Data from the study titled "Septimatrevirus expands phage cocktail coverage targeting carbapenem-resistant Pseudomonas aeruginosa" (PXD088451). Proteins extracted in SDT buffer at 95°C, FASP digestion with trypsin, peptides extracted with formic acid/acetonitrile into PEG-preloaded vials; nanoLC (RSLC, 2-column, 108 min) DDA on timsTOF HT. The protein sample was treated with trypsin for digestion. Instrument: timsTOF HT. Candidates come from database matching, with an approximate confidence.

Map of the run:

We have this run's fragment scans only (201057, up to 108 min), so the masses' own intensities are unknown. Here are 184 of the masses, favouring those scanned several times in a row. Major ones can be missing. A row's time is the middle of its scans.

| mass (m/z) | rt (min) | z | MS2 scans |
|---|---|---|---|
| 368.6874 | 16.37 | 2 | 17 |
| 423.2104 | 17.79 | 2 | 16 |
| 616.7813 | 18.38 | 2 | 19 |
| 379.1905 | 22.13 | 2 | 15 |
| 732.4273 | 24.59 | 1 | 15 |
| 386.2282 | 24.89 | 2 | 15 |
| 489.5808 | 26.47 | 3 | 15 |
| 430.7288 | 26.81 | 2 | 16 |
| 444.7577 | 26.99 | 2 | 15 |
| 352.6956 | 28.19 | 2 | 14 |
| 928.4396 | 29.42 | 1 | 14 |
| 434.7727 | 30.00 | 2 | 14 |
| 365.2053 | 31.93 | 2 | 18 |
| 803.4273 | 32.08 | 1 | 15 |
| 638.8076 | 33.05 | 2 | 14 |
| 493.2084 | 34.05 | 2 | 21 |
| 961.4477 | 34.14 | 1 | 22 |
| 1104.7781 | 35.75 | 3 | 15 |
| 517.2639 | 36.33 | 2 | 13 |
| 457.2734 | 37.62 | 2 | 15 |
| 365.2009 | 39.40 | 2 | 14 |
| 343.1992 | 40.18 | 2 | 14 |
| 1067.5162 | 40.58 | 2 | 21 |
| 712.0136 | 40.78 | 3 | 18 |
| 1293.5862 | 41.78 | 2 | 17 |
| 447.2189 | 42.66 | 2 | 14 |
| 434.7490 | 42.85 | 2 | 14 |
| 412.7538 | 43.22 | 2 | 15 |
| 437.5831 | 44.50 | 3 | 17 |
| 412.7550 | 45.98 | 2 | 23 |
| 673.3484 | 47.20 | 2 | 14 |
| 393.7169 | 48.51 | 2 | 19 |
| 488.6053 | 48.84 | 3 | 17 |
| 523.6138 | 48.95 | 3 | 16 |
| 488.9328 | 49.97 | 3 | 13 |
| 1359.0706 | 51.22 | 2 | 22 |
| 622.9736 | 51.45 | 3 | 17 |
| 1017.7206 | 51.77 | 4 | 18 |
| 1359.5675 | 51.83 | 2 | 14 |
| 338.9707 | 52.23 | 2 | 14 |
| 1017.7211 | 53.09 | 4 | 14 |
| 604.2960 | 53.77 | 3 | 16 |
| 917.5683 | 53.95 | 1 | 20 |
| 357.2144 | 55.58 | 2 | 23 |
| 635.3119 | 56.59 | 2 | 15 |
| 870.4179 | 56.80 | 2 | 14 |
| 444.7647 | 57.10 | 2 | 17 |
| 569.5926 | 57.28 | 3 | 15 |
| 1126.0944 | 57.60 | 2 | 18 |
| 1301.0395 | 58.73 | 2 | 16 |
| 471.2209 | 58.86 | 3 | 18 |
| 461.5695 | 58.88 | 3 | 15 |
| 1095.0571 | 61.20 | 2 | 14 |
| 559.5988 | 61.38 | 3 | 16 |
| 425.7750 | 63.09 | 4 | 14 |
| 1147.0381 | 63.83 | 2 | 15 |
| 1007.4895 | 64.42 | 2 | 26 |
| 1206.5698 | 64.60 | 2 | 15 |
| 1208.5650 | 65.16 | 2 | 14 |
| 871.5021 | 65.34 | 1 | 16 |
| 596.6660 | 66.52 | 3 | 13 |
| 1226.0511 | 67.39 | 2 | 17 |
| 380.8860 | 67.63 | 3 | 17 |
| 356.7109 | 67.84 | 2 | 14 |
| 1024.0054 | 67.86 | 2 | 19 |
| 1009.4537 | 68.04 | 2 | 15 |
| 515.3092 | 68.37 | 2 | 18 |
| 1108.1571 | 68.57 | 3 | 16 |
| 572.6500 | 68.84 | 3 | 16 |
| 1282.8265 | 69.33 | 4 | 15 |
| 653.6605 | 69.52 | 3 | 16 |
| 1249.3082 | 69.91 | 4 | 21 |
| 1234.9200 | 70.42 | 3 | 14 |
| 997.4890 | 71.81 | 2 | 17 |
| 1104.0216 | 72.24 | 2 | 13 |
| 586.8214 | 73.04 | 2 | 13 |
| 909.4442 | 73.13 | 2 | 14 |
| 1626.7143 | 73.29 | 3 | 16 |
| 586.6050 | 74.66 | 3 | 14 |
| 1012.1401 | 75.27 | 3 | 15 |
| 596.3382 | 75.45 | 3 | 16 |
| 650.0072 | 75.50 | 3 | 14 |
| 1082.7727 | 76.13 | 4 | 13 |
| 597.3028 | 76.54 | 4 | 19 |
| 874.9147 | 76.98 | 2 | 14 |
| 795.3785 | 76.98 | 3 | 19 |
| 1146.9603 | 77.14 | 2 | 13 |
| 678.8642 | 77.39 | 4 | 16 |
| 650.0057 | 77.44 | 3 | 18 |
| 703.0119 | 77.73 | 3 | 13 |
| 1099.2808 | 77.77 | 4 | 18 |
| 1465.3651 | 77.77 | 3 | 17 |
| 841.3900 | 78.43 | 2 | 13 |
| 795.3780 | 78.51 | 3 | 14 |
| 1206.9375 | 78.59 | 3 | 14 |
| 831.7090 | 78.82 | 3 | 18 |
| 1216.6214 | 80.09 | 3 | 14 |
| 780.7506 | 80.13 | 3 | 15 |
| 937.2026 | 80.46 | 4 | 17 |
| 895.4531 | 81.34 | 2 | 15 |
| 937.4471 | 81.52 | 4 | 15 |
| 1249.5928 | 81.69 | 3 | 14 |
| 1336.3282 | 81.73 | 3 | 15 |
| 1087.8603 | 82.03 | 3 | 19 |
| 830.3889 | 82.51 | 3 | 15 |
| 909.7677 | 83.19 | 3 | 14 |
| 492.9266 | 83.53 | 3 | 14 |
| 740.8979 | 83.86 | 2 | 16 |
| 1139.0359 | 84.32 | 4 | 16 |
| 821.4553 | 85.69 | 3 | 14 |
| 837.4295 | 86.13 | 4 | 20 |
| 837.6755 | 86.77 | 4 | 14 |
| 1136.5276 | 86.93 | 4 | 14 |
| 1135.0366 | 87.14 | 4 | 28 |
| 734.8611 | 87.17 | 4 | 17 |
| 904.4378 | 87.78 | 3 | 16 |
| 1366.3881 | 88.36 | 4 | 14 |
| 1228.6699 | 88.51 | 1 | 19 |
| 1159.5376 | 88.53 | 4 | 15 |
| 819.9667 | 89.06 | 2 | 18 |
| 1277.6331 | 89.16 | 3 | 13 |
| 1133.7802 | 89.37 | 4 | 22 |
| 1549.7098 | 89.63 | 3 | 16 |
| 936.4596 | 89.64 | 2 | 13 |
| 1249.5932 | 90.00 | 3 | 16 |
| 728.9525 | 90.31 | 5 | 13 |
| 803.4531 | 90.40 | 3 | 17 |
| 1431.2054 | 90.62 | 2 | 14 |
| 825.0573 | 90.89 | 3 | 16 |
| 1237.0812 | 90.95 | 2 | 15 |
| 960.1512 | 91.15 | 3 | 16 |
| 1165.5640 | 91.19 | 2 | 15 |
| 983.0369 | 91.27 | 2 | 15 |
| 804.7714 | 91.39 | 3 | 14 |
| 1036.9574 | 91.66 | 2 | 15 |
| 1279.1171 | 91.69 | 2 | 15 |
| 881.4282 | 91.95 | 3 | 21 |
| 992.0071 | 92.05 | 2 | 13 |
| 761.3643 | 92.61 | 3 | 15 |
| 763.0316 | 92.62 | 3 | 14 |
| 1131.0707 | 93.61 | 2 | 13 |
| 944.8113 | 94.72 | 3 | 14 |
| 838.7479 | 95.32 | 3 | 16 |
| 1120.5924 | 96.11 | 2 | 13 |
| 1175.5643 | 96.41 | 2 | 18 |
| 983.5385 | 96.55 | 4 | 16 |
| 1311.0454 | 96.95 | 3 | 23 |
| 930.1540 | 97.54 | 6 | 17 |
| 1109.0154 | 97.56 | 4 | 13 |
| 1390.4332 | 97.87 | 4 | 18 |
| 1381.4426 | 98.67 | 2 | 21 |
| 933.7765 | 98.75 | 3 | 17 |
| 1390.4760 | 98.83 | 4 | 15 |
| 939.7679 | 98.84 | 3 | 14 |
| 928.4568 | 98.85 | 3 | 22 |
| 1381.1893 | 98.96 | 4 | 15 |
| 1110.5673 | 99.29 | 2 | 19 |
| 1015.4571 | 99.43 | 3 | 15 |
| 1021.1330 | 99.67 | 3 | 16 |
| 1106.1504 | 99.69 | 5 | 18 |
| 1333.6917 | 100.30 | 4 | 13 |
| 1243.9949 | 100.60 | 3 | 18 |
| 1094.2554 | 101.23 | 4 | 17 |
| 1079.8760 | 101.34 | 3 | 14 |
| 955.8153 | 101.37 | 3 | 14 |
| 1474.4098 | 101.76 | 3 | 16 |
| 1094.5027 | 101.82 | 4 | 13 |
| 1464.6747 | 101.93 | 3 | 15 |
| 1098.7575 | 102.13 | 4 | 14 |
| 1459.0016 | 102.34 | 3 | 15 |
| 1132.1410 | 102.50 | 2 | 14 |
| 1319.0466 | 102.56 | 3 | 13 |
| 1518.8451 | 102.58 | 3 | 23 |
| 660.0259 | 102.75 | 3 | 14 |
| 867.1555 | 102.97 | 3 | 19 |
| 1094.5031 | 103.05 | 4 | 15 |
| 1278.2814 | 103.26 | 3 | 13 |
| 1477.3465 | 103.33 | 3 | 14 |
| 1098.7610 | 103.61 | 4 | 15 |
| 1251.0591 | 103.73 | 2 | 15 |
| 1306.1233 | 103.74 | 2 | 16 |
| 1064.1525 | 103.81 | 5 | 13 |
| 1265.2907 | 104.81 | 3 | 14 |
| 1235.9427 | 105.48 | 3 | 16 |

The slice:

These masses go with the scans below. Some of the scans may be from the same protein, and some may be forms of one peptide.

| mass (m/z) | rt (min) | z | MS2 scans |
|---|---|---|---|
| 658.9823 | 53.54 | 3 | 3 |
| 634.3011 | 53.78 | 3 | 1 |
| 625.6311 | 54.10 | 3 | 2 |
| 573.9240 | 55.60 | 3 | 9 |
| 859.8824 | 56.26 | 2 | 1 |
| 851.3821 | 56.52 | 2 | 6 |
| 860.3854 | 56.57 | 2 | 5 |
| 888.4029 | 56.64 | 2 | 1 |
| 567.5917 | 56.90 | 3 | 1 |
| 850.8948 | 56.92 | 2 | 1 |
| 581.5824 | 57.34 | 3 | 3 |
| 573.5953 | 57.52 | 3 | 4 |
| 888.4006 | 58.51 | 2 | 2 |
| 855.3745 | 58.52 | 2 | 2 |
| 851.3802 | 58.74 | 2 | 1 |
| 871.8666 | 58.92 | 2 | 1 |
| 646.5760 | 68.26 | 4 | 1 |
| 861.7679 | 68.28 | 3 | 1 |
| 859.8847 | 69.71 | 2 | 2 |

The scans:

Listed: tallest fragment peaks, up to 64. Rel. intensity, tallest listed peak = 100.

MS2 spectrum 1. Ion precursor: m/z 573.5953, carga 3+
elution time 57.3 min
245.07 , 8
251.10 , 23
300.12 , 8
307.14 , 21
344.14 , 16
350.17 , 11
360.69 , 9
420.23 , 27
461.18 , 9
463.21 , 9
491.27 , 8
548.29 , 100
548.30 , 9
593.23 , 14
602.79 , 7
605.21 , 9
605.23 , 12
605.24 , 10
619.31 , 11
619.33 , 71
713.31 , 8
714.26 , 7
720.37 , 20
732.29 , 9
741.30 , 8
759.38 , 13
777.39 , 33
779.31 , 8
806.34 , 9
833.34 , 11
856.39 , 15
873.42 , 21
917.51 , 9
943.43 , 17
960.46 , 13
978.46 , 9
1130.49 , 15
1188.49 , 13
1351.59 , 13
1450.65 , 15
Identified fragments:
307.14	y2 +C[Carbamidomethyl]K
420.23	y3 +L
491.27	y4 +A
548.29	y5 +G
619.33	y6 +A
720.37	y7 +T
360.69	y7++
777.39	y8 +G
978.46	y10 +SN
251.10	b2 +SY
350.17	b3 +V
741.30	b6 +EDF
759.38	y8-H2O
873.42	y9-H2O
960.46	y10-H2O
1351.59	y13-H2O
1450.65	y14-H2O
713.31	a6
344.14	VED internal
Match: SYVEDFSNGTAGALC[Carbamidomethyl]K
Est. probability: 0.99
Not ruled out: -
Source protein: Capsid and scaffold protein (A0A6M4B771, Pseudomonas phage Epa15)

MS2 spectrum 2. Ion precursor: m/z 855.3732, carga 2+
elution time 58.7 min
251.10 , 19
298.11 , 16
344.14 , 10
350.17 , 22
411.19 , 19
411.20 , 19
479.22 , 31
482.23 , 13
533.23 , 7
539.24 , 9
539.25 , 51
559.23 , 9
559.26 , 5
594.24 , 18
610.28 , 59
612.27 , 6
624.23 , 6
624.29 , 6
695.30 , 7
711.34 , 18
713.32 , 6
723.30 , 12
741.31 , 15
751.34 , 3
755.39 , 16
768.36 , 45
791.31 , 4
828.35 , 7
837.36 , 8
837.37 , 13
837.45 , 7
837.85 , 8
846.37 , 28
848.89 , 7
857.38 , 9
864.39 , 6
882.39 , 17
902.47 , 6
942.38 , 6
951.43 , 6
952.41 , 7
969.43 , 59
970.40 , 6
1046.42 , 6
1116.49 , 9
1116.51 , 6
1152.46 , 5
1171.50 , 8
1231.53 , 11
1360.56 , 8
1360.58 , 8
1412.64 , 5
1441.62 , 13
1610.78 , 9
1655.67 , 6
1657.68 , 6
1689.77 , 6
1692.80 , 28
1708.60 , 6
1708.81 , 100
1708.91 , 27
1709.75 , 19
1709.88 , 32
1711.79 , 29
Relative to scan 1, this peptide measures about 9.03 Da lighter. Shared peaks include that scan's b2, b3 and b6. Moved by the same mass: that scan's y2 to 298.11, y3 to 411.19, y4 to 482.23, y5 to 539.25, y6 to 610.28.
Identified fragments:
298.11	y2 +C[Trioxidation]K
411.19	y3 +L
482.23	y4 +A
539.25	y5 +G
610.28	y6 +A
711.34	y7 +T
768.36	y8 +G
882.39	y9 +N
969.43	y10 +S
1116.51	y11 +F
1231.53	y12 +D
1360.56	y13 +E
251.10	b2 +SY
350.17	b3 +V
479.22	b4 +E
594.24	b5 +D
741.31	b6 +F
828.35	b7 +S
942.38	b8 +N
1171.50	b11 +GTA
1412.64	b14 +GAL
751.34	y8-NH3
864.39	y9-H2O
951.43	y10-H2O
952.41	y10-NH3
1441.62	y14-H2O
723.30	b6-H2O
713.32	a6
846.37	precursor-H2O++
1709.75	precursor
344.14	VED internal
Match: SYVEDFSNGTAGALC[Trioxidation]K
Est. probability: 0.90
Not ruled out: -
Source protein: Capsid and scaffold protein (A0A6M4B771, Pseudomonas phage Epa15)

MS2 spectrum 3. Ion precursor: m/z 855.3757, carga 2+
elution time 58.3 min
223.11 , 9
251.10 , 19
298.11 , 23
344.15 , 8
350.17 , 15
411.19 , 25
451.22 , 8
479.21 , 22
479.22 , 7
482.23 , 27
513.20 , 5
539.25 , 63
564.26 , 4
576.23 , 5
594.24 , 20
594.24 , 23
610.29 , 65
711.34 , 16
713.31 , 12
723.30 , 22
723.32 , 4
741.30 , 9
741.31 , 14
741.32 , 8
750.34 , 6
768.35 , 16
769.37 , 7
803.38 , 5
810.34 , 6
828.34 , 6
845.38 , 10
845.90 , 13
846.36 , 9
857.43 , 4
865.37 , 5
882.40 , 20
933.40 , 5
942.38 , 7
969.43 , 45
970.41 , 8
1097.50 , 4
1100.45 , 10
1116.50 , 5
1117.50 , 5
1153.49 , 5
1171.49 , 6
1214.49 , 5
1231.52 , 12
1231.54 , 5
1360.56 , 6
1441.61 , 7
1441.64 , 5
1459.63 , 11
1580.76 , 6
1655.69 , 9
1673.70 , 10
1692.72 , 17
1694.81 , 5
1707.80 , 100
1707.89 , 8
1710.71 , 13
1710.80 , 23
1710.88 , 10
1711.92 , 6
Same precursor as scan 2 and at about the same time. Recurring here: scan 2's y6, y7, y8, y9, y10, y11, y12 and y13.
Identified fragments:
298.11	y2 +C[Trioxidation]K
411.19	y3 +L
482.23	y4 +A
539.25	y5 +G
610.29	y6 +A
711.34	y7 +T
768.35	y8 +G
882.40	y9 +N
969.43	y10 +S
1116.50	y11 +F
1231.52	y12 +D
1360.56	y13 +E
1459.63	y14 +V
251.10	b2 +SY
350.17	b3 +V
479.21	b4 +E
594.24	b5 +D
741.31	b6 +F
828.34	b7 +S
942.38	b8 +N
1100.45	b10 +GT
1171.49	b11 +A
750.34	y8-H2O
865.37	y9-NH3
1214.49	y12-NH3
1441.64	y14-H2O
576.23	b5-H2O
723.30	b6-H2O
1153.49	b11-H2O
223.11	a2
451.22	a4
713.31	a6
846.36	precursor-H2O++
344.15	VED internal
1117.50	y11 13C
Match: SYVEDFSNGTAGALC[Trioxidation]K
Est. probability: 0.90
Not ruled out: -
Source protein: Capsid and scaffold protein (A0A6M4B771, Pseudomonas phage Epa15)

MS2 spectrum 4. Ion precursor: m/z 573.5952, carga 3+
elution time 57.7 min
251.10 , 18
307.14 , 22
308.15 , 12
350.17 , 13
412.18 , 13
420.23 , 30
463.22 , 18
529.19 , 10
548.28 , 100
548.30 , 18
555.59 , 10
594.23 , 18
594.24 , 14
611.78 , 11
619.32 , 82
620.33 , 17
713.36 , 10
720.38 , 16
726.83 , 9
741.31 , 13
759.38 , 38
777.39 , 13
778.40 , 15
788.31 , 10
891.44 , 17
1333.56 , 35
Same precursor as scan 1 and at about the same time. The peaks in common include that scan's b3, b6, y2, y3, y5, y6, y7 and y8.
Identified fragments:
307.14	y2 +C[Carbamidomethyl]K
420.23	y3 +L
548.28	y5 +GA
619.32	y6 +A
720.38	y7 +T
777.39	y8 +G
891.44	y9 +N
251.10	b2 +SY
350.17	b3 +V
594.24	b5 +ED
741.31	b6 +F
759.38	y8-H2O
611.78	y12-H2O++
Match: SYVEDFSNGTAGALC[Carbamidomethyl]K
Est. probability: 0.99
Not ruled out: -
Source protein: Capsid and scaffold protein (A0A6M4B771, Pseudomonas phage Epa15)

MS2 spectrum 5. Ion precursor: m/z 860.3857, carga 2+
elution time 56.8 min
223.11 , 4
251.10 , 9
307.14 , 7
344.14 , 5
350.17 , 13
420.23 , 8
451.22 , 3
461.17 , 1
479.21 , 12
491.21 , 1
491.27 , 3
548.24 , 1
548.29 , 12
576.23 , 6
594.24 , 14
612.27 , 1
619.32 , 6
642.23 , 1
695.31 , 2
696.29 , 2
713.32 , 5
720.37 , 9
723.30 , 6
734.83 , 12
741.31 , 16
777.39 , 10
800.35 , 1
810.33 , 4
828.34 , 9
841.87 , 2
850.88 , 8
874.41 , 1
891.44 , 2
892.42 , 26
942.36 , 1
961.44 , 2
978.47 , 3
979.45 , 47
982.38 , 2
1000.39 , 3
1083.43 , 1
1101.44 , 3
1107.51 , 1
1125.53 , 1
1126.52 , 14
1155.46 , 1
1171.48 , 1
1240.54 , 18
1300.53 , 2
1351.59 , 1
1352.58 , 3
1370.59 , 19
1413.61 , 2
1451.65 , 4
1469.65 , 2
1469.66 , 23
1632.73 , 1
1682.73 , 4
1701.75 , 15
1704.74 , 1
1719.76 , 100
Against scan 1, the neutral mass is about 0.99 Da heavier. The peaks in common include scan 1's b6, y2, y3, y4, y5, y6, y7 and y8. Shifted by that mass: scan 1's y10 to 979.45.
Identified fragments:
307.14	y2 +C[Carbamidomethyl]K
420.23	y3 +L
491.27	y4 +A
548.29	y5 +G
619.32	y6 +A
720.37	y7 +T
777.39	y8 +G
892.42	y9 +N[Deamidated]
979.45	y10 +S
1126.52	y11 +F
1370.59	y13 +ED
1469.66	y14 +V
1632.73	y15 +Y
251.10	b2 +SY
350.17	b3 +V
479.21	b4 +E
594.24	b5 +D
741.31	b6 +F
828.34	b7 +S
1000.39	b9 +N[Deamidated]G
1101.44	b10 +T
1300.53	b13 +AGA
1413.61	b14 +L
874.41	y9-H2O
961.44	y10-H2O
612.27	y12-H2O++
1352.58	y13-H2O
1451.65	y14-H2O
576.23	b5-H2O
723.30	b6-H2O
810.33	b7-H2O
982.38	b9-H2O
1083.43	b10-H2O
223.11	a2
451.22	a4
713.32	a6
800.35	a7
1719.76	precursor
344.14	VED internal
491.21	VEDF internal
Match: SYVEDFSN[Deamidated]GTAGALC[Carbamidomethyl]K
Est. probability: 0.99
Not ruled out: -
Source protein: Capsid and scaffold protein (A0A6M4B771, Pseudomonas phage Epa15)

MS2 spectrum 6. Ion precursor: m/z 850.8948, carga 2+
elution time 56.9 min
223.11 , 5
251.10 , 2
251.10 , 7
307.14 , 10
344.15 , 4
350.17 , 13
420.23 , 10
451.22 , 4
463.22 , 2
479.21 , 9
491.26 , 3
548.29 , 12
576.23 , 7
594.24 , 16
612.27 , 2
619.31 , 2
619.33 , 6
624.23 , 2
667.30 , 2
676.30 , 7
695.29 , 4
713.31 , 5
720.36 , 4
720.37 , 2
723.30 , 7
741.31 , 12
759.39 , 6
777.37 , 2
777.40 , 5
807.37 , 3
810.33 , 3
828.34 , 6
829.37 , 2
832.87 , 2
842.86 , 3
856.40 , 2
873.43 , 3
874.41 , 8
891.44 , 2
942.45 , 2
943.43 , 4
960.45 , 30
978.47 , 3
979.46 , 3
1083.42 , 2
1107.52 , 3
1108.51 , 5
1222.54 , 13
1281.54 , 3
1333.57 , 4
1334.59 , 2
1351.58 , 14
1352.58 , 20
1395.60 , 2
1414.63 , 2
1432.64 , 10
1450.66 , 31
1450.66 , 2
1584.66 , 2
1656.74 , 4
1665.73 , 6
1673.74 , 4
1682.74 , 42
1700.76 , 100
Against scan 4, the neutral mass is about 17.99 Da lighter. Recurring here: that scan's b6, y2, y3, y5, y6, y7, y8 and y9.
Identified fragments:
307.14	y2 +C[Carbamidomethyl]K
420.23	y3 +L
491.26	y4 +A
548.29	y5 +G
619.33	y6 +A
720.37	y7 +T
777.40	y8 +G
891.44	y9 +N
960.45	y10 +S[Dehydrated]
1107.52	y11 +F
1222.54	y12 +D
1351.58	y13 +E
676.30	y13++
1450.66	y14 +V
807.37	y15++ +Y
251.10	b2 +SY
350.17	b3 +V
479.21	b4 +E
594.24	b5 +D
741.31	b6 +F
810.33	b7 +S[Dehydrated]
1281.54	b13
759.39	y8-H2O
873.43	y9-H2O
874.41	y9-NH3
942.45	y10-H2O
943.43	y10-NH3
1333.57	y13-H2O
1334.59	y13-NH3
667.30	y13-H2O++
1432.64	y14-H2O
576.23	b5-H2O
723.30	b6-H2O
223.11	a2
451.22	a4
713.31	a6
1700.76	precursor
344.15	VED internal
1352.58	y13 13C
Match: SYVEDFS[Dehydrated]NGTAGALC[Carbamidomethyl]K
Est. probability: 0.85
Not ruled out: none of these - 0.15
Source protein: Capsid and scaffold protein (A0A6M4B771, Pseudomonas phage Epa15)

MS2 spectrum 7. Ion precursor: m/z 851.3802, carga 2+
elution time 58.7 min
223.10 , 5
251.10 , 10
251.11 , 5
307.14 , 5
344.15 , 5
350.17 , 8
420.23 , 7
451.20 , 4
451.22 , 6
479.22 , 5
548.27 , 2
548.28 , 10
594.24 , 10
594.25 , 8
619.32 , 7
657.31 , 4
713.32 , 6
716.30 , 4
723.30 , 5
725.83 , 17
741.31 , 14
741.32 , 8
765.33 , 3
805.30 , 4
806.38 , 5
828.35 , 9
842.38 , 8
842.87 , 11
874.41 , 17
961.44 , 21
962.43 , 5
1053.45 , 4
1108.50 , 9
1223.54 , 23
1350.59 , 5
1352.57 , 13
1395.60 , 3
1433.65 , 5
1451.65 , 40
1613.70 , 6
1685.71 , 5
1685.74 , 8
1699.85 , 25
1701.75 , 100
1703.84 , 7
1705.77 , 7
Compared with scan 4, the neutral mass is about 17.02 Da lighter. The peaks in common include scan 4's b2, b3, b5, b6, y2, y3, y5 and y6. Moved by the same mass: that scan's y9 to 874.41.
Identified fragments:
307.14	y2 +C[Carbamidomethyl]K
420.23	y3 +L
548.28	y5 +GA
619.32	y6 +A
874.41	y9 +N[Ammonia-loss]GT
961.44	y10 +S
1108.50	y11 +F
1223.54	y12 +D
1352.57	y13 +E
1451.65	y14 +V
251.10	b2 +SY
350.17	b3 +V
479.22	b4 +E
594.24	b5 +D
741.31	b6 +F
828.35	b7 +S
1395.60	b14
1433.65	y14-H2O
723.30	b6-H2O
223.10	a2
451.22	a4
713.32	a6
842.38	precursor-H2O++
842.87	precursor-NH3++
1701.75	precursor
344.15	VED internal
Match: SYVEDFSN[Ammonia-loss]GTAGALC[Carbamidomethyl]K
Est. probability: 0.70
Not ruled out: none of these - 0.30
Source protein: Capsid and scaffold protein (A0A6M4B771, Pseudomonas phage Epa15), if the peptide is right

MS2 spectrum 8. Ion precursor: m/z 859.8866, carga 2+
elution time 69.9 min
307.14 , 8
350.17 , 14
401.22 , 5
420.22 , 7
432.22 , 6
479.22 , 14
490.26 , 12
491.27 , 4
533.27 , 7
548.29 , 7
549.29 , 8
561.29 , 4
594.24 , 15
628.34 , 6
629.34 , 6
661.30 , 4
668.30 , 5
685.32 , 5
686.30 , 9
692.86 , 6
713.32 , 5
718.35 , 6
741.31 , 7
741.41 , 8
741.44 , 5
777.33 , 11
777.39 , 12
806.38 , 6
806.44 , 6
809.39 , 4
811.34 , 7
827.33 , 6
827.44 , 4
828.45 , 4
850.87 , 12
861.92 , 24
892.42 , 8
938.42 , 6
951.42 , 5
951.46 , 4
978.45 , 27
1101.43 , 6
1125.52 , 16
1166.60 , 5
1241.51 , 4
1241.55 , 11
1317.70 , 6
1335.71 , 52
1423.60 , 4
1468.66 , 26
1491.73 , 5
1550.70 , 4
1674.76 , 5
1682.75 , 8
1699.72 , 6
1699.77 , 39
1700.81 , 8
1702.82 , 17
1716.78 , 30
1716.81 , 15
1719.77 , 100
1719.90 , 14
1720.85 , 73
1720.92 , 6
The same neutral mass as scan 4, at another charge, but 12 min later. Recurring here: scan 4's b3, b5, b6, y2, y3, y5 and y8.
Identified fragments:
307.14	y2 +C[Carbamidomethyl]K
420.22	y3 +L
491.27	y4 +A
548.29	y5 +G
777.39	y8 +GTA
978.45	y10 +SN
1125.52	y11 +F
685.32	y13++ +ED
1468.66	y14 +V
350.17	b3 +SYV
479.22	b4 +E
594.24	b5 +D
741.31	b6 +F
850.87	precursor-H2O++
Match: SYVEDFSNGTAGALC[Carbamidomethyl]K
Est. probability: 0.99
Not ruled out: -
Source protein: Capsid and scaffold protein (A0A6M4B771, Pseudomonas phage Epa15)

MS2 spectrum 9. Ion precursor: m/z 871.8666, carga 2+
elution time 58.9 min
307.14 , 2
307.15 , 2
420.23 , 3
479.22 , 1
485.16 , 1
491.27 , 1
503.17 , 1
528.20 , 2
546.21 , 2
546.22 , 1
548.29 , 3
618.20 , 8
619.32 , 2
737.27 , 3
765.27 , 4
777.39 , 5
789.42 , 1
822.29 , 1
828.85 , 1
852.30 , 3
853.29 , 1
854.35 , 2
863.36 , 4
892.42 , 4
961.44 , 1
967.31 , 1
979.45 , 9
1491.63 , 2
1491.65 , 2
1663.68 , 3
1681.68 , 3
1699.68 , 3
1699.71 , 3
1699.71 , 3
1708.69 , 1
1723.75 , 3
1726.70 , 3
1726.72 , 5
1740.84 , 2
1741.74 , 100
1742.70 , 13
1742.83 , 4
Relative to scan 1, this peptide measures about 23.95 Da heavier. The peaks in common include that scan's y2, y3, y4, y5, y6 and y8. Shifted by that mass: that scan's b6 to 765.27.
Identified fragments:
307.14	y2 +C[Carbamidomethyl]K
420.23	y3 +L
491.27	y4 +A
548.29	y5 +G
619.32	y6 +A
777.39	y8 +GT
479.22	b4
618.20	b5 +D[Cation:Al]
765.27	b6 +F
852.30	b7 +S
961.44	y10-NH3
737.27	a6
863.36	precursor-NH3++
Match: SYVEDFSNGTAGALC[Carbamidomethyl]K with an aluminium ion in place of three protons (+23.958 Da) (unlocalised)
Est. probability: 0.90
Not ruled out: -
Source protein: Capsid and scaffold protein (A0A6M4B771, Pseudomonas phage Epa15)

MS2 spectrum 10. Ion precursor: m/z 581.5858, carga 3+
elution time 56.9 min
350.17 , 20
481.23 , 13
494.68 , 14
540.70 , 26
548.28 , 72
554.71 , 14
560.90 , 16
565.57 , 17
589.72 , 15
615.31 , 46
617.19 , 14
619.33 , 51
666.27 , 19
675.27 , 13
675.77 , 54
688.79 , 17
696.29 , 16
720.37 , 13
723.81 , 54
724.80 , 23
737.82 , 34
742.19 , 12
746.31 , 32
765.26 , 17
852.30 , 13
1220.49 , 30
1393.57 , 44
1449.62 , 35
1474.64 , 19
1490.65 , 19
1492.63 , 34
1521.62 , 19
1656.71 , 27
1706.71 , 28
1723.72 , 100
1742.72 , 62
Identified fragments:
548.28	y5
619.33	y6 +A
720.37	y7 +T
1393.57	y13
1492.63	y14 +V
350.17	b3 +SYV
765.26	b6 +E[Cation:Al]DF
852.30	b7 +S
481.23	y10-NH3++
1474.64	y14-H2O
737.82	y14-H2O++
1742.72	precursor
Match: SYVEDFSNGTAGALC[Carbamidomethyl]K + an aluminium ion in place of three protons (+23.958 Da) (site open)
Est. probability: 0.40
Not ruled out: none of these - 0.60
Source protein: Capsid and scaffold protein (A0A6M4B771, Pseudomonas phage Epa15), if the peptide is right

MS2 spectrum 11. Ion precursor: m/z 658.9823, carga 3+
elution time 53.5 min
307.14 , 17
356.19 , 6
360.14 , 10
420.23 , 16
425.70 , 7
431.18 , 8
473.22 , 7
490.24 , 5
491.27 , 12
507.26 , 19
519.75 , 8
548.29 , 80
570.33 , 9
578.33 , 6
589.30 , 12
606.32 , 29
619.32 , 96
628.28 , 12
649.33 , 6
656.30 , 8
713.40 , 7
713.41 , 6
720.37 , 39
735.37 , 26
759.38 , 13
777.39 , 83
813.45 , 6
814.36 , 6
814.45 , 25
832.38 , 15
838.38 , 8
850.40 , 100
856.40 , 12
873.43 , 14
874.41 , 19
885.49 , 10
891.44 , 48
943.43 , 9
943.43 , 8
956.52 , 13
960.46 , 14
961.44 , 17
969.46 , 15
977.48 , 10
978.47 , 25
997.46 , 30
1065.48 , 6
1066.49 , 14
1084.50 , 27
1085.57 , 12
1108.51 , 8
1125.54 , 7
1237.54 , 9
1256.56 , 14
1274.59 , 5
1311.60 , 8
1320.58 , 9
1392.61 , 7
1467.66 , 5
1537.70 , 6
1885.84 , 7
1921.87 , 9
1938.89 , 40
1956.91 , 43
Against scan 1, this peptide measures about 256.16 Da heavier. Recurring here: scan 1's y2, y3, y4, y5, y6, y7, y8 and y10. Shifted by that mass: scan 1's b2 to 507.26 (b4 here), b3 to 606.32 (b5 here), b6 to 997.46 (b8 here).
Identified fragments:
307.14	y2 +C[Carbamidomethyl]K
420.23	y3 +L
491.27	y4 +A
548.29	y5 +G
619.32	y6 +A
720.37	y7 +T
777.39	y8 +G
891.44	y9 +N
978.47	y10 +S
1125.54	y11 +F
507.26	b4
606.32	b5 +V
735.37	b6 +E
850.40	b7 +D
425.70	b7++
997.46	b8 +F
1084.50	b9 +S
628.28	b11++ +NG
759.38	y8-H2O
873.43	y9-H2O
874.41	y9-NH3
960.46	y10-H2O
961.44	y10-NH3
1108.51	y11-NH3
943.43	y17-H2O++
490.24	b4-NH3
589.30	b5-NH3
832.38	b7-H2O
1066.49	b9-H2O
1237.54	b11-H2O
1537.70	b15-H2O
578.33	a5
969.46	a8
Match: AK[Carbamidomethyl]SYVEDFSNGTAGALC[Carbamidomethyl]K
Est. probability: 0.60
Not ruled out: [Carbamidomethyl]-AKSYVEDFSNGTAGALC[Carbamidomethyl]K - 0.10; none of these - 0.30
The site of the modification is ambiguous.
Source protein: Capsid and scaffold protein (A0A6M4B771, Pseudomonas phage Epa15), if the peptide is right

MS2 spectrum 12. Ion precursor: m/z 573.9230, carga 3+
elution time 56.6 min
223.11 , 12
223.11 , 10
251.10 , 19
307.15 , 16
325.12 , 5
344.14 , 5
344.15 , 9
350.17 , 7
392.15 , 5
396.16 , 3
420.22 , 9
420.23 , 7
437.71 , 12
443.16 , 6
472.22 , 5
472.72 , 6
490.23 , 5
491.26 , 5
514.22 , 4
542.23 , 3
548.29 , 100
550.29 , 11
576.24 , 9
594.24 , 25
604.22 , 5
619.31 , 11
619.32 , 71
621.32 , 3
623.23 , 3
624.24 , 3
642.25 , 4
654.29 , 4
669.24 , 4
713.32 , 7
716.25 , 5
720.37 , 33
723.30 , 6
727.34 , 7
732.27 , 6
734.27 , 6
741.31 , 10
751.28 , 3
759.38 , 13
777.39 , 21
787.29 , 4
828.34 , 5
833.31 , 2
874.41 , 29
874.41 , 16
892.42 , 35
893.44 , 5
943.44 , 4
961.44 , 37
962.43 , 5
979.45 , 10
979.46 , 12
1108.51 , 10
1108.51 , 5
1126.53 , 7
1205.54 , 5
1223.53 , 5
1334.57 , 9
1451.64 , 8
Same neutral mass as scan 5, in a different charge state and at about the same time. Shared peaks include that scan's y4, y5, y6, y7, y8, y9, y10 and y11.
Identified fragments:
307.15	y2 +C[Carbamidomethyl]K
420.23	y3 +L
491.26	y4 +A
548.29	y5 +G
619.32	y6 +A
720.37	y7 +T
777.39	y8 +G
892.42	y9 +N[Deamidated]
979.45	y10 +S
490.23	y10++
1126.53	y11 +F
251.10	b2 +SY
350.17	b3 +V
594.24	b5 +ED
741.31	b6 +F
828.34	b7 +S
759.38	y8-H2O
874.41	y9-H2O
437.71	y9-H2O++
961.44	y10-H2O
962.43	y10-NH3
1108.51	y11-H2O
1223.53	y12-H2O
1451.64	y14-H2O
576.24	b5-H2O
723.30	b6-H2O
223.11	a2
713.32	a6
392.15	EDF internal
Match: SYVEDFSN[Deamidated]GTAGALC[Carbamidomethyl]K
Est. probability: 0.99
Not ruled out: -
Source protein: Capsid and scaffold protein (A0A6M4B771, Pseudomonas phage Epa15)

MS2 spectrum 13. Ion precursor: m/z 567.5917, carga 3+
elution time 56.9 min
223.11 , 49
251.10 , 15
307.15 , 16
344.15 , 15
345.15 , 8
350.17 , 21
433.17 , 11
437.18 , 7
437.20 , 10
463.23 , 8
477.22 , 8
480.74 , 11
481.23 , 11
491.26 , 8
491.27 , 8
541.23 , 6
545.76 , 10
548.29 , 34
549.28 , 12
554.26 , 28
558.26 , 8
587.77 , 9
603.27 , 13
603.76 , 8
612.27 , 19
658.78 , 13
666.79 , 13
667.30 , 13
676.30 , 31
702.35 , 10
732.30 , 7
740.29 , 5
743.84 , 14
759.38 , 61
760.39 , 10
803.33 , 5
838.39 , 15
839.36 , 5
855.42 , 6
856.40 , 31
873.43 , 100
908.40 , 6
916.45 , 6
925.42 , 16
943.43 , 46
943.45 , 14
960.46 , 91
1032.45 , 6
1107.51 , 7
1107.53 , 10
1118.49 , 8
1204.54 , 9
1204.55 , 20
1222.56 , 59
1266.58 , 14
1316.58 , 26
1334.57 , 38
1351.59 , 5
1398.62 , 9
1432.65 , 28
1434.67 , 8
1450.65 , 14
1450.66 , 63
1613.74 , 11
Same neutral mass as scan 6, at another charge and at about the same time. A modification may sit on another residue here, which would move the fragments between the two sites. The peaks in common include that scan's y4, y5, y10, y11, y12, y13, y13++ and y14.
Identified fragments:
307.15	y2 +C[Carbamidomethyl]K
491.26	y4 +AL
548.29	y5 +G
702.35	y7 +T[Dehydrated]A
759.38	y8 +G
873.43	y9 +N
960.46	y10 +S
480.74	y10++
1107.53	y11 +F
554.26	y11++
1222.56	y12 +D
1351.59	y13 +E
676.30	y13++
1450.66	y14 +V
1613.74	y15 +Y
251.10	b2 +SY
350.17	b3 +V
855.42	y9-H2O
856.40	y9-NH3
943.43	y10-NH3
545.76	y11-NH3++
1204.55	y12-H2O
603.27	y12-NH3++
1334.57	y13-NH3
667.30	y13-H2O++
1432.65	y14-H2O
223.11	a2
344.15	VED internal
481.23	y10++ 13C
Match: SYVEDFSNGT[Dehydrated]AGALC[Carbamidomethyl]K
Est. probability: 0.85
Not ruled out: none of these - 0.15
Source protein: Capsid and scaffold protein (A0A6M4B771, Pseudomonas phage Epa15)

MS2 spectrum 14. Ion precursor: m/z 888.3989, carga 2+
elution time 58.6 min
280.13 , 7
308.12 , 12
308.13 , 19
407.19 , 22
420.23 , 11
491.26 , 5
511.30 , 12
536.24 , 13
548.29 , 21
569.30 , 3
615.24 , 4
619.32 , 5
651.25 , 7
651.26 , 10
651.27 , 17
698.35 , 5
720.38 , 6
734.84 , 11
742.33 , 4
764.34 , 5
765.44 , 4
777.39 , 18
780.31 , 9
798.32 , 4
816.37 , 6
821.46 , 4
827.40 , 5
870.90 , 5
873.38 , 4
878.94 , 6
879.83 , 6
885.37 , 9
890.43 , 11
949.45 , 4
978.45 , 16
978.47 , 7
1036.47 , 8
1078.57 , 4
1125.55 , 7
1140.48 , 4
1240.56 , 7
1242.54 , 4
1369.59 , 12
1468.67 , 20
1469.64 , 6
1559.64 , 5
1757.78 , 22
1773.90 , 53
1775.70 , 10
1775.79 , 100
Against scan 1, this peptide measures about 57.02 Da heavier. Shared peaks include scan 1's y3, y4, y5, y6, y7, y8 and y10. Moved by the same mass: that scan's b2 to 308.13, b3 to 407.19, b6 to 798.32.
Identified fragments:
420.23	y3 +LC[Carbamidomethyl]K
491.26	y4 +A
548.29	y5 +G
619.32	y6 +A
720.38	y7 +T
777.39	y8 +G
978.47	y10 +SN
1125.55	y11 +F
1240.56	y12 +D
1369.59	y13 +E
1468.67	y14 +V
734.84	y14++
816.37	y15++ +Y
308.13	b2 +[Carbamidomethyl]-SY
407.19	b3 +V
536.24	b4 +E
651.26	b5 +D
798.32	b6 +F
885.37	b7 +S
1469.64	b14
780.31	b6-H2O
280.13	a2
1775.79	precursor
Match: [Carbamidomethyl]-SYVEDFSNGTAGALC[Carbamidomethyl]K
Est. probability: 0.85
Not ruled out: none of these - 0.15
Source protein: Capsid and scaffold protein (A0A6M4B771, Pseudomonas phage Epa15)

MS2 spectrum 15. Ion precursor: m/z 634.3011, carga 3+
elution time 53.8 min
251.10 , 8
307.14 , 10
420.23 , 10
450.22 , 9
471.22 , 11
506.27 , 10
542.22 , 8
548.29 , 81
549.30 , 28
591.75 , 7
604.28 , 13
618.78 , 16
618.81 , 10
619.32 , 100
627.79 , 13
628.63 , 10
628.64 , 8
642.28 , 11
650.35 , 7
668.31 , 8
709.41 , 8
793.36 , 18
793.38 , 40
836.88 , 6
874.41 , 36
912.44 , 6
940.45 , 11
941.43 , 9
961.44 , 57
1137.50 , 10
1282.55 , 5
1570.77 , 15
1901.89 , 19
Identified fragments:
307.14	y2 +C[Carbamidomethyl]K
420.23	y3 +L
548.29	y5 +GA
619.32	y6 +A
874.41	y9 +N[Ammonia-loss]GT
961.44	y10 +S
549.30	b5
793.36	b7 +ED
940.45	b8 +F
1282.55	b12
912.44	a8
628.63	precursor-NH3+++
251.10	SY internal
Match: AKSYVEDFSN[Ammonia-loss]GTAGALC[Carbamidomethyl]K
Est. probability: 0.40
Not ruled out: none of these - 0.60
Source protein: Capsid and scaffold protein (A0A6M4B771, Pseudomonas phage Epa15), if the peptide is right

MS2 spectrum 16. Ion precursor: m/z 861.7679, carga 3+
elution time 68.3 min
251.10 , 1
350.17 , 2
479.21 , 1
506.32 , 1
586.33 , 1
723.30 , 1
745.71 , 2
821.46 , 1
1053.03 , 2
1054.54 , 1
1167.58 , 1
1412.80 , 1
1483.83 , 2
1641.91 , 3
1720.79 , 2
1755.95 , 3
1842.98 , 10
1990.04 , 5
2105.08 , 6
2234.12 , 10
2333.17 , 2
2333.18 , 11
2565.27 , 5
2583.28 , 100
Compared with scan 1, this peptide measures about 864.52 Da heavier. Recurring here: scan 1's b2 and b3. Moved by the same mass: that scan's y5 to 1412.80 (y12 here), y6 to 1483.83 (y13 here), y8 to 1641.91 (y15 here), y10 to 1842.98 (y17 here).
Identified fragments:
506.32	y8++
586.33	y9++ +C[Carbamidomethyl]
1412.80	y12 +GAL
1483.83	y13 +A
1641.91	y15 +GT
821.46	y15++
1755.95	y16 +N
1842.98	y17 +S
1990.04	y18 +F
2105.08	y19 +D
1053.03	y19++
2234.12	y20 +E
2333.18	y21 +V
251.10	b2 +SY
350.17	b3 +V
479.21	b4 +E
723.30	b6-H2O
2583.28	precursor
Match: SYVEDFSNGTAGALC[Carbamidomethyl]KRPWAVVR
Est. probability: 0.99
Not ruled out: -
Source protein: Capsid and scaffold protein (A0A6M4B771, Pseudomonas phage Epa15)

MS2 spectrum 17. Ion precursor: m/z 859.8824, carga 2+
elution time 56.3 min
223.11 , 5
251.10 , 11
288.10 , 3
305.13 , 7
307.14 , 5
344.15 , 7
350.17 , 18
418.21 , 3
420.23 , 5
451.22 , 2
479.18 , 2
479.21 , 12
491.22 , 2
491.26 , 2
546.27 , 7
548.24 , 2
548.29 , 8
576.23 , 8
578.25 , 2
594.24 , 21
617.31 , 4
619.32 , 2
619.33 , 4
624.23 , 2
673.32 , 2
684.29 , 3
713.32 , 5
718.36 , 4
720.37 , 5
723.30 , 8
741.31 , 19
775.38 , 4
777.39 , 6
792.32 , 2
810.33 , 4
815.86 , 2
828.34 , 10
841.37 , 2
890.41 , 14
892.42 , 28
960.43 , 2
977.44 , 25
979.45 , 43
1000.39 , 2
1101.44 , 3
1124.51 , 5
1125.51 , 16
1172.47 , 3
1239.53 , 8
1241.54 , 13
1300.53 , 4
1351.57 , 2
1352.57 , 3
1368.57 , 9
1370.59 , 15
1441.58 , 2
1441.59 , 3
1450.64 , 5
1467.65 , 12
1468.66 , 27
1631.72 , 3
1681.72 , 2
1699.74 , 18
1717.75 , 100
The same precursor as scan 8, but 14 min earlier. The peaks in common include scan 8's b5, b6, y2, y3, y4, y5, y8 and y14.
Identified fragments:
307.14	y2 +C[Carbamidomethyl]K
420.23	y3 +L
491.26	y4 +A
548.29	y5 +G
619.33	y6 +A
720.37	y7 +T
777.39	y8 +G
1468.66	y14
1631.72	y15 +Y
251.10	b2 +SY
350.17	b3 +V
479.21	b4 +E
594.24	b5 +D
741.31	b6 +F
828.34	b7 +S
1352.57	y13-NH3
1450.64	y14-H2O
576.23	b5-H2O
723.30	b6-H2O
810.33	b7-H2O
223.11	a2
451.22	a4
713.32	a6
344.15	VED internal
479.18	EDFS internal
491.22	VEDF internal
Match: SYVEDFSNGTAGALC[Carbamidomethyl]K
Est. probability: 0.90
Not ruled out: -
Source protein: Capsid and scaffold protein (A0A6M4B771, Pseudomonas phage Epa15)

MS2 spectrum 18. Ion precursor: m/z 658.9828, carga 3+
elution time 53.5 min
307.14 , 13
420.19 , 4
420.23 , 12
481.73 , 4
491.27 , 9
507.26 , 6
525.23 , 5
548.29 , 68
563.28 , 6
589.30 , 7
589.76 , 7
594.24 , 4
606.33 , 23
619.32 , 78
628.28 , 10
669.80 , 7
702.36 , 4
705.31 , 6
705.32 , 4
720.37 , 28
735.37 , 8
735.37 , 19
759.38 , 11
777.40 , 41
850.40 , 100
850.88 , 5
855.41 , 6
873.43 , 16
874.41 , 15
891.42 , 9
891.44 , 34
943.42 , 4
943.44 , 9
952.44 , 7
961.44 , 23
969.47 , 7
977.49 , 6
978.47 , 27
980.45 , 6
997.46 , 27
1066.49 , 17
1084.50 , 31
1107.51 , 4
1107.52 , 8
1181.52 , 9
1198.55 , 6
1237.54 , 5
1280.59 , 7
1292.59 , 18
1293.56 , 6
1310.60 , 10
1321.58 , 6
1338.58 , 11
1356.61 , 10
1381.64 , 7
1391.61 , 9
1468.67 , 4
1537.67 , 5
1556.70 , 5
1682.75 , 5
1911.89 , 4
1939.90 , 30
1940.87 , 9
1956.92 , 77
Relative to scan 14, the neutral mass is about 199.14 Da heavier. The peaks in common include that scan's y3, y4, y5, y6, y7, y8, y10 and y14. Moved by the same mass: that scan's b2 to 507.26 (b4 here), b3 to 606.33 (b5 here), b4 to 735.37 (b6 here), b5 to 850.40 (b7 here), b6 to 997.46 (b8 here).
Identified fragments:
307.14	y2 +C[Carbamidomethyl]K
420.23	y3 +L
491.27	y4 +A
548.29	y5 +G
619.32	y6 +A
720.37	y7 +T
777.40	y8 +G
891.44	y9 +N
978.47	y10 +S
563.28	y11++ +F
1468.67	y14 +VED
952.44	y17++ +K[Carbamidomethyl]SY
507.26	b4
606.33	b5 +V
735.37	b6 +E
850.40	b7 +D
997.46	b8 +F
1084.50	b9 +S
1198.55	b10 +N
628.28	b11++ +G
1356.61	b12 +T
702.36	y7-H2O
759.38	y8-H2O
873.43	y9-H2O
874.41	y9-NH3
961.44	y10-NH3
1107.52	y11-H2O
850.88	y16-H2O++
943.44	y17-H2O++
589.30	b5-NH3
980.45	b8-NH3
1066.49	b9-H2O
1181.52	b10-NH3
1237.54	b11-H2O
1338.58	b12-H2O
669.80	b12-H2O++
705.32	b13-H2O++
969.47	a8
Match: AK[Carbamidomethyl]SYVEDFSNGTAGALC[Carbamidomethyl]K
Est. probability: 0.70
Not ruled out: none of these - 0.30
Source protein: Capsid and scaffold protein (A0A6M4B771, Pseudomonas phage Epa15), if the peptide is right

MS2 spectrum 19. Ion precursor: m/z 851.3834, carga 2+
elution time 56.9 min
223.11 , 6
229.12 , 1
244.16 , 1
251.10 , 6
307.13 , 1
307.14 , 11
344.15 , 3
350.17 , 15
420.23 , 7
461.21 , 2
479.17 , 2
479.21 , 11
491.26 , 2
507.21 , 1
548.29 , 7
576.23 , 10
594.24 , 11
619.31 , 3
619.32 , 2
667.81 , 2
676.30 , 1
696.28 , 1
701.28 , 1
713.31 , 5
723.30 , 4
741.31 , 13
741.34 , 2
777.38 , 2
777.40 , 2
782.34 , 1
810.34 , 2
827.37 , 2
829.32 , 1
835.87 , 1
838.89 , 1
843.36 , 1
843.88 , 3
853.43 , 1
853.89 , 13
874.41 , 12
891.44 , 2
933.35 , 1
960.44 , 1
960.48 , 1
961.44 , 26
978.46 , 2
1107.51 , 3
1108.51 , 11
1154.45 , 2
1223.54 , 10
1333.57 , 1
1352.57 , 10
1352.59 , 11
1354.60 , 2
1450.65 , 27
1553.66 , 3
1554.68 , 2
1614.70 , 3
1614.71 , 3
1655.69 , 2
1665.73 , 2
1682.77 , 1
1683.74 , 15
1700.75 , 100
Against scan 17, this peptide measures about 17.00 Da lighter. Recurring here: scan 17's b5, b6, y2, y3, y4, y5, y6 and y8. Moved by the same mass: scan 17's y15 to 1614.71.
Identified fragments:
307.14	y2 +C[Carbamidomethyl]K
420.23	y3 +L
491.26	y4 +A
548.29	y5 +G
619.32	y6 +A
777.40	y8 +GT
874.41	y9 +N[Ammonia-loss]
961.44	y10 +S
1108.51	y11 +F
1223.54	y12 +D
1352.57	y13 +E
1614.71	y15 +YV
251.10	b2 +SY
350.17	b3 +V
479.21	b4 +E
594.24	b5 +D
741.31	b6 +F
1154.45	b11
461.21	b4-H2O
576.23	b5-H2O
723.30	b6-H2O
810.34	b7-H2O
223.11	a2
713.31	a6
344.15	VED internal
479.17	EDFS internal
507.21	YVED internal
Match: SYVEDFSN[Ammonia-loss]GTAGALC[Carbamidomethyl]K
Est. probability: 0.75
Not ruled out: none of these - 0.25
Source protein: Capsid and scaffold protein (A0A6M4B771, Pseudomonas phage Epa15), if the peptide is right

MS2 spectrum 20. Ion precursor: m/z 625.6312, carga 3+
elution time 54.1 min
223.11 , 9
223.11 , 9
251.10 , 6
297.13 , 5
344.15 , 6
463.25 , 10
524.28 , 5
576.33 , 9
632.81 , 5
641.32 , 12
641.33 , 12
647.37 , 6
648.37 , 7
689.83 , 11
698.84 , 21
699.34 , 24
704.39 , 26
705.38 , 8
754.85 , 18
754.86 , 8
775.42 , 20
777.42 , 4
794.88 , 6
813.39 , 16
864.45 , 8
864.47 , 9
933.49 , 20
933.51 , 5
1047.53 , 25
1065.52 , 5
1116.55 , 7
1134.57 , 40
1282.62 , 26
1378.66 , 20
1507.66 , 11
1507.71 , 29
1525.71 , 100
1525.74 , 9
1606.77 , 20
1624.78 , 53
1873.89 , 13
Relative to scan 1, the neutral mass is about 156.11 Da heavier. The peaks in common include that scan's b2. Shifted by that mass: that scan's y2 to 463.25 (y3 here), y3 to 576.33 (y4 here), y4 to 647.37 (y5 here), y5 to 704.39 (y6 here), y6 to 775.42 (y7 here).
Identified fragments:
463.25	y3 +C[Carbamidomethyl]KR
576.33	y4 +L
647.37	y5 +A
704.39	y6 +G
775.42	y7 +A
933.49	y9 +GT
1047.53	y10 +N
524.28	y10++
1134.57	y11 +S
641.32	y12++ +F
698.84	y13++ +D
1525.71	y14 +E
1624.78	y15 +V
251.10	b2 +SY
1116.55	y11-H2O
632.81	y12-NH3++
1378.66	y13-H2O
689.83	y13-H2O++
1507.71	y14-H2O
754.85	y14-NH3++
1606.77	y15-H2O
223.11	a2
344.15	VED internal
699.34	y13++ 13C
Match: SYVEDFSNGTAGALC[Carbamidomethyl]KR
Est. probability: 0.99
Not ruled out: -
Source protein: Capsid and scaffold protein (A0A6M4B771, Pseudomonas phage Epa15)

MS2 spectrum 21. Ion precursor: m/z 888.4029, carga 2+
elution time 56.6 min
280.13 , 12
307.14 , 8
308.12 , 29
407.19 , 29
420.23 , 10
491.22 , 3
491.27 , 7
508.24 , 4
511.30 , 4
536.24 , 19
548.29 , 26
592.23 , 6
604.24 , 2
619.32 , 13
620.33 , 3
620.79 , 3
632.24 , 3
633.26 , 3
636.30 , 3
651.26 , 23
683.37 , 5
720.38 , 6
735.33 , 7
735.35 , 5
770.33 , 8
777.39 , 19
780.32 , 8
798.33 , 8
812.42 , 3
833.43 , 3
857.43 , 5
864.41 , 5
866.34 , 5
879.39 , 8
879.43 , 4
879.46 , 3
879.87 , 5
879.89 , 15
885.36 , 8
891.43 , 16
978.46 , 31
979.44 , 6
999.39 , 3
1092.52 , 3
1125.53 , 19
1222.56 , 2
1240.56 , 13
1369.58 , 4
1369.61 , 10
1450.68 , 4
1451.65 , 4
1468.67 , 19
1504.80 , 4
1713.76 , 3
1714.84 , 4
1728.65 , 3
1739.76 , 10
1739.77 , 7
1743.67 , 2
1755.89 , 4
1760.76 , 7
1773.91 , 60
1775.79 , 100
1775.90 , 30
The same precursor as scan 14, but 2 min earlier. The peaks in common include scan 14's y6, y7, y8, y10, y11, y12, y13 and y14.
Identified fragments:
307.14	y2 +C[Carbamidomethyl]K
420.23	y3 +L
491.27	y4 +A
548.29	y5 +G
619.32	y6 +A
720.38	y7 +T
777.39	y8 +G
891.43	y9 +N
978.46	y10 +S
1125.53	y11 +F
1240.56	y12 +D
620.79	y12++
1369.61	y13 +E
1468.67	y14 +V
308.12	b2 +[Carbamidomethyl]-SY
407.19	b3 +V
536.24	b4 +E
651.26	b5 +D
798.33	b6 +F
885.36	b7 +S
999.39	b8 +N
1222.56	y12-H2O
1450.68	y14-H2O
633.26	b5-H2O
780.32	b6-H2O
1451.65	b14-H2O
280.13	a2
508.24	a4
770.33	a6
879.39	precursor-H2O++
879.89	precursor-NH3++
1775.79	precursor
491.22	VEDF internal
Match: [Carbamidomethyl]-SYVEDFSNGTAGALC[Carbamidomethyl]K
Est. probability: 0.70
Not ruled out: none of these - 0.30
Source protein: Capsid and scaffold protein (A0A6M4B771, Pseudomonas phage Epa15), if the peptide is right

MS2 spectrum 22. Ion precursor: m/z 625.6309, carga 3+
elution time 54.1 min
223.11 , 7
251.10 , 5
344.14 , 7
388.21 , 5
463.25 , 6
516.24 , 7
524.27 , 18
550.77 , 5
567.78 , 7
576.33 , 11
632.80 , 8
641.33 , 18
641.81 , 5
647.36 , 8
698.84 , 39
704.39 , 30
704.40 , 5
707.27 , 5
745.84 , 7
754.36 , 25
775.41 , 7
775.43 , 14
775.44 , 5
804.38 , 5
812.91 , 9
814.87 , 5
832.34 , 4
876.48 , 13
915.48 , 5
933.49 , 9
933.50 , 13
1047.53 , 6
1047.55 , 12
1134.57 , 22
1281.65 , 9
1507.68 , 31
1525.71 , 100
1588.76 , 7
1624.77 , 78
Same precursor as scan 20 and at about the same time. The peaks in common include that scan's y9, y10, y10++, y11, y12++, y13++, y14 and y15.
Identified fragments:
463.25	y3 +C[Carbamidomethyl]KR
576.33	y4 +L
647.36	y5 +A
704.39	y6 +G
775.43	y7 +A
388.21	y7++
876.48	y8 +T
933.50	y9 +G
1047.53	y10 +N
524.27	y10++
1134.57	y11 +S
567.78	y11++
1281.65	y12 +F
641.33	y12++
698.84	y13++ +D
1525.71	y14 +E
1624.77	y15 +V
812.91	y15++
251.10	b2 +SY
915.48	y9-H2O
632.80	y12-NH3++
1507.68	y14-H2O
754.36	y14-H2O++
804.38	y15-NH3++
223.11	a2
344.14	VED internal
Match: SYVEDFSNGTAGALC[Carbamidomethyl]KR
Est. probability: 0.99
Not ruled out: -
Source protein: Capsid and scaffold protein (A0A6M4B771, Pseudomonas phage Epa15)

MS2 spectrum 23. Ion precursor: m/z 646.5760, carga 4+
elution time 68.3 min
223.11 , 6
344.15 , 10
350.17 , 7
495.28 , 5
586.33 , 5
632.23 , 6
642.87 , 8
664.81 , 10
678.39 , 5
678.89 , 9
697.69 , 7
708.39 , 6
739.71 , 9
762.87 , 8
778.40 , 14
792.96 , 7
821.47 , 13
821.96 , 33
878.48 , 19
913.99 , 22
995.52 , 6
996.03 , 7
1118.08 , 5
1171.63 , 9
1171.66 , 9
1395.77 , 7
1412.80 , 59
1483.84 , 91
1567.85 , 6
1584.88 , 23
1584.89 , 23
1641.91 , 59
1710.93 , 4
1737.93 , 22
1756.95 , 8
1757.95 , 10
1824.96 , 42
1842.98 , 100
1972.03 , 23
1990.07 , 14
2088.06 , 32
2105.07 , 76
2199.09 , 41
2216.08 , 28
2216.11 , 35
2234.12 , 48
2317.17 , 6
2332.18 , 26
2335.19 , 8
Same neutral mass as scan 16, at another charge and at about the same time. Shared peaks include that scan's y12, y13, y15, y15++, y17, y18, y19 and y20.
Identified fragments:
1171.66	y9
586.33	y9++
642.87	y10++ +L
678.39	y11++ +A
1412.80	y12 +G
1483.84	y13 +A
495.28	y13+++
1584.88	y14 +T
792.96	y14++
1641.91	y15 +G
821.47	y15++
878.48	y16++ +N
1842.98	y17 +S
1990.07	y18 +F
995.52	y18++
2105.07	y19 +D
2234.12	y20 +E
778.40	y21+++ +V
350.17	b3 +SYV
1395.77	y12-NH3
1567.85	y14-NH3
1737.93	y16-H2O
1824.96	y17-H2O
1972.03	y18-H2O
2088.06	y19-NH3
2216.11	y20-H2O
223.11	a2
Match: SYVEDFSNGTAGALC[Carbamidomethyl]KRPWAVVR
Est. probability: 0.99
Not ruled out: -
Source protein: Capsid and scaffold protein (A0A6M4B771, Pseudomonas phage Epa15)

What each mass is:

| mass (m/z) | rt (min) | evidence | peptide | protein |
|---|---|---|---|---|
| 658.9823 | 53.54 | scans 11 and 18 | AK[Carbamidomethyl]SYVEDFSNGTAGALC[Carbamidomethyl]K (uncertain) | Capsid and scaffold protein (A0A6M4B771), if the peptide is right |
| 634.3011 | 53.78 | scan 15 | AKSYVEDFSN[Ammonia-loss]GTAGALC[Carbamidomethyl]K (only a guess) | Capsid and scaffold protein (A0A6M4B771), if the peptide is right |
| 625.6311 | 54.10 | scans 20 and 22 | SYVEDFSNGTAGALC[Carbamidomethyl]KR | Capsid and scaffold protein (A0A6M4B771) |
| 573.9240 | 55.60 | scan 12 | SYVEDFSN[Deamidated]GTAGALC[Carbamidomethyl]K | Capsid and scaffold protein (A0A6M4B771) |
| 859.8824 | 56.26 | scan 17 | SYVEDFSNGTAGALC[Carbamidomethyl]K | Capsid and scaffold protein (A0A6M4B771) |
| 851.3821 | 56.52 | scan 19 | SYVEDFSN[Ammonia-loss]GTAGALC[Carbamidomethyl]K (uncertain) | Capsid and scaffold protein (A0A6M4B771), if the peptide is right |
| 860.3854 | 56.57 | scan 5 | SYVEDFSN[Deamidated]GTAGALC[Carbamidomethyl]K | Capsid and scaffold protein (A0A6M4B771) |
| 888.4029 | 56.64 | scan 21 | [Carbamidomethyl]-SYVEDFSNGTAGALC[Carbamidomethyl]K (uncertain) | Capsid and scaffold protein (A0A6M4B771), if the peptide is right |
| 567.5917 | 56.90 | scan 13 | SYVEDFSNGT[Dehydrated]AGALC[Carbamidomethyl]K | Capsid and scaffold protein (A0A6M4B771) |
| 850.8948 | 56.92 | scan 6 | SYVEDFS[Dehydrated]NGTAGALC[Carbamidomethyl]K | Capsid and scaffold protein (A0A6M4B771) |
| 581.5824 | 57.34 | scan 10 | SYVEDFSNGTAGALC[Carbamidomethyl]K and an aluminium ion in place of three protons (+23.958 Da), position not fixed by the fragments (only a guess) | Capsid and scaffold protein (A0A6M4B771), if the peptide is right |
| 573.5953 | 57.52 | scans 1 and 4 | SYVEDFSNGTAGALC[Carbamidomethyl]K | Capsid and scaffold protein (A0A6M4B771) |
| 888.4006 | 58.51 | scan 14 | [Carbamidomethyl]-SYVEDFSNGTAGALC[Carbamidomethyl]K | Capsid and scaffold protein (A0A6M4B771) |
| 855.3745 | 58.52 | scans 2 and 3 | SYVEDFSNGTAGALC[Trioxidation]K | Capsid and scaffold protein (A0A6M4B771) |
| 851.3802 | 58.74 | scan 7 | SYVEDFSN[Ammonia-loss]GTAGALC[Carbamidomethyl]K (uncertain) | Capsid and scaffold protein (A0A6M4B771), if the peptide is right |
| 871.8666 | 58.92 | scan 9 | SYVEDFSNGTAGALC[Carbamidomethyl]K + an aluminium ion in place of three protons (+23.958 Da) (site open) | Capsid and scaffold protein (A0A6M4B771) |
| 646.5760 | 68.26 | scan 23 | SYVEDFSNGTAGALC[Carbamidomethyl]KRPWAVVR | Capsid and scaffold protein (A0A6M4B771) |
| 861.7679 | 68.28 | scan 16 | SYVEDFSNGTAGALC[Carbamidomethyl]KRPWAVVR | Capsid and scaffold protein (A0A6M4B771) |
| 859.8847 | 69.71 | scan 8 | SYVEDFSNGTAGALC[Carbamidomethyl]K | Capsid and scaffold protein (A0A6M4B771) |

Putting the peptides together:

- Scans 1, 2, 3, 4, 5, 6, 8, 9, 12, 13, 14, 16, 17, 20, 22 and 23: 3 peptides of Capsid and scaffold protein (A0A6M4B771, Pseudomonas phage Epa15). These scans cover residues 356-378 of its 382 residues. Scans 7, 10, 11, 15, 18, 19 and 21 may belong here too.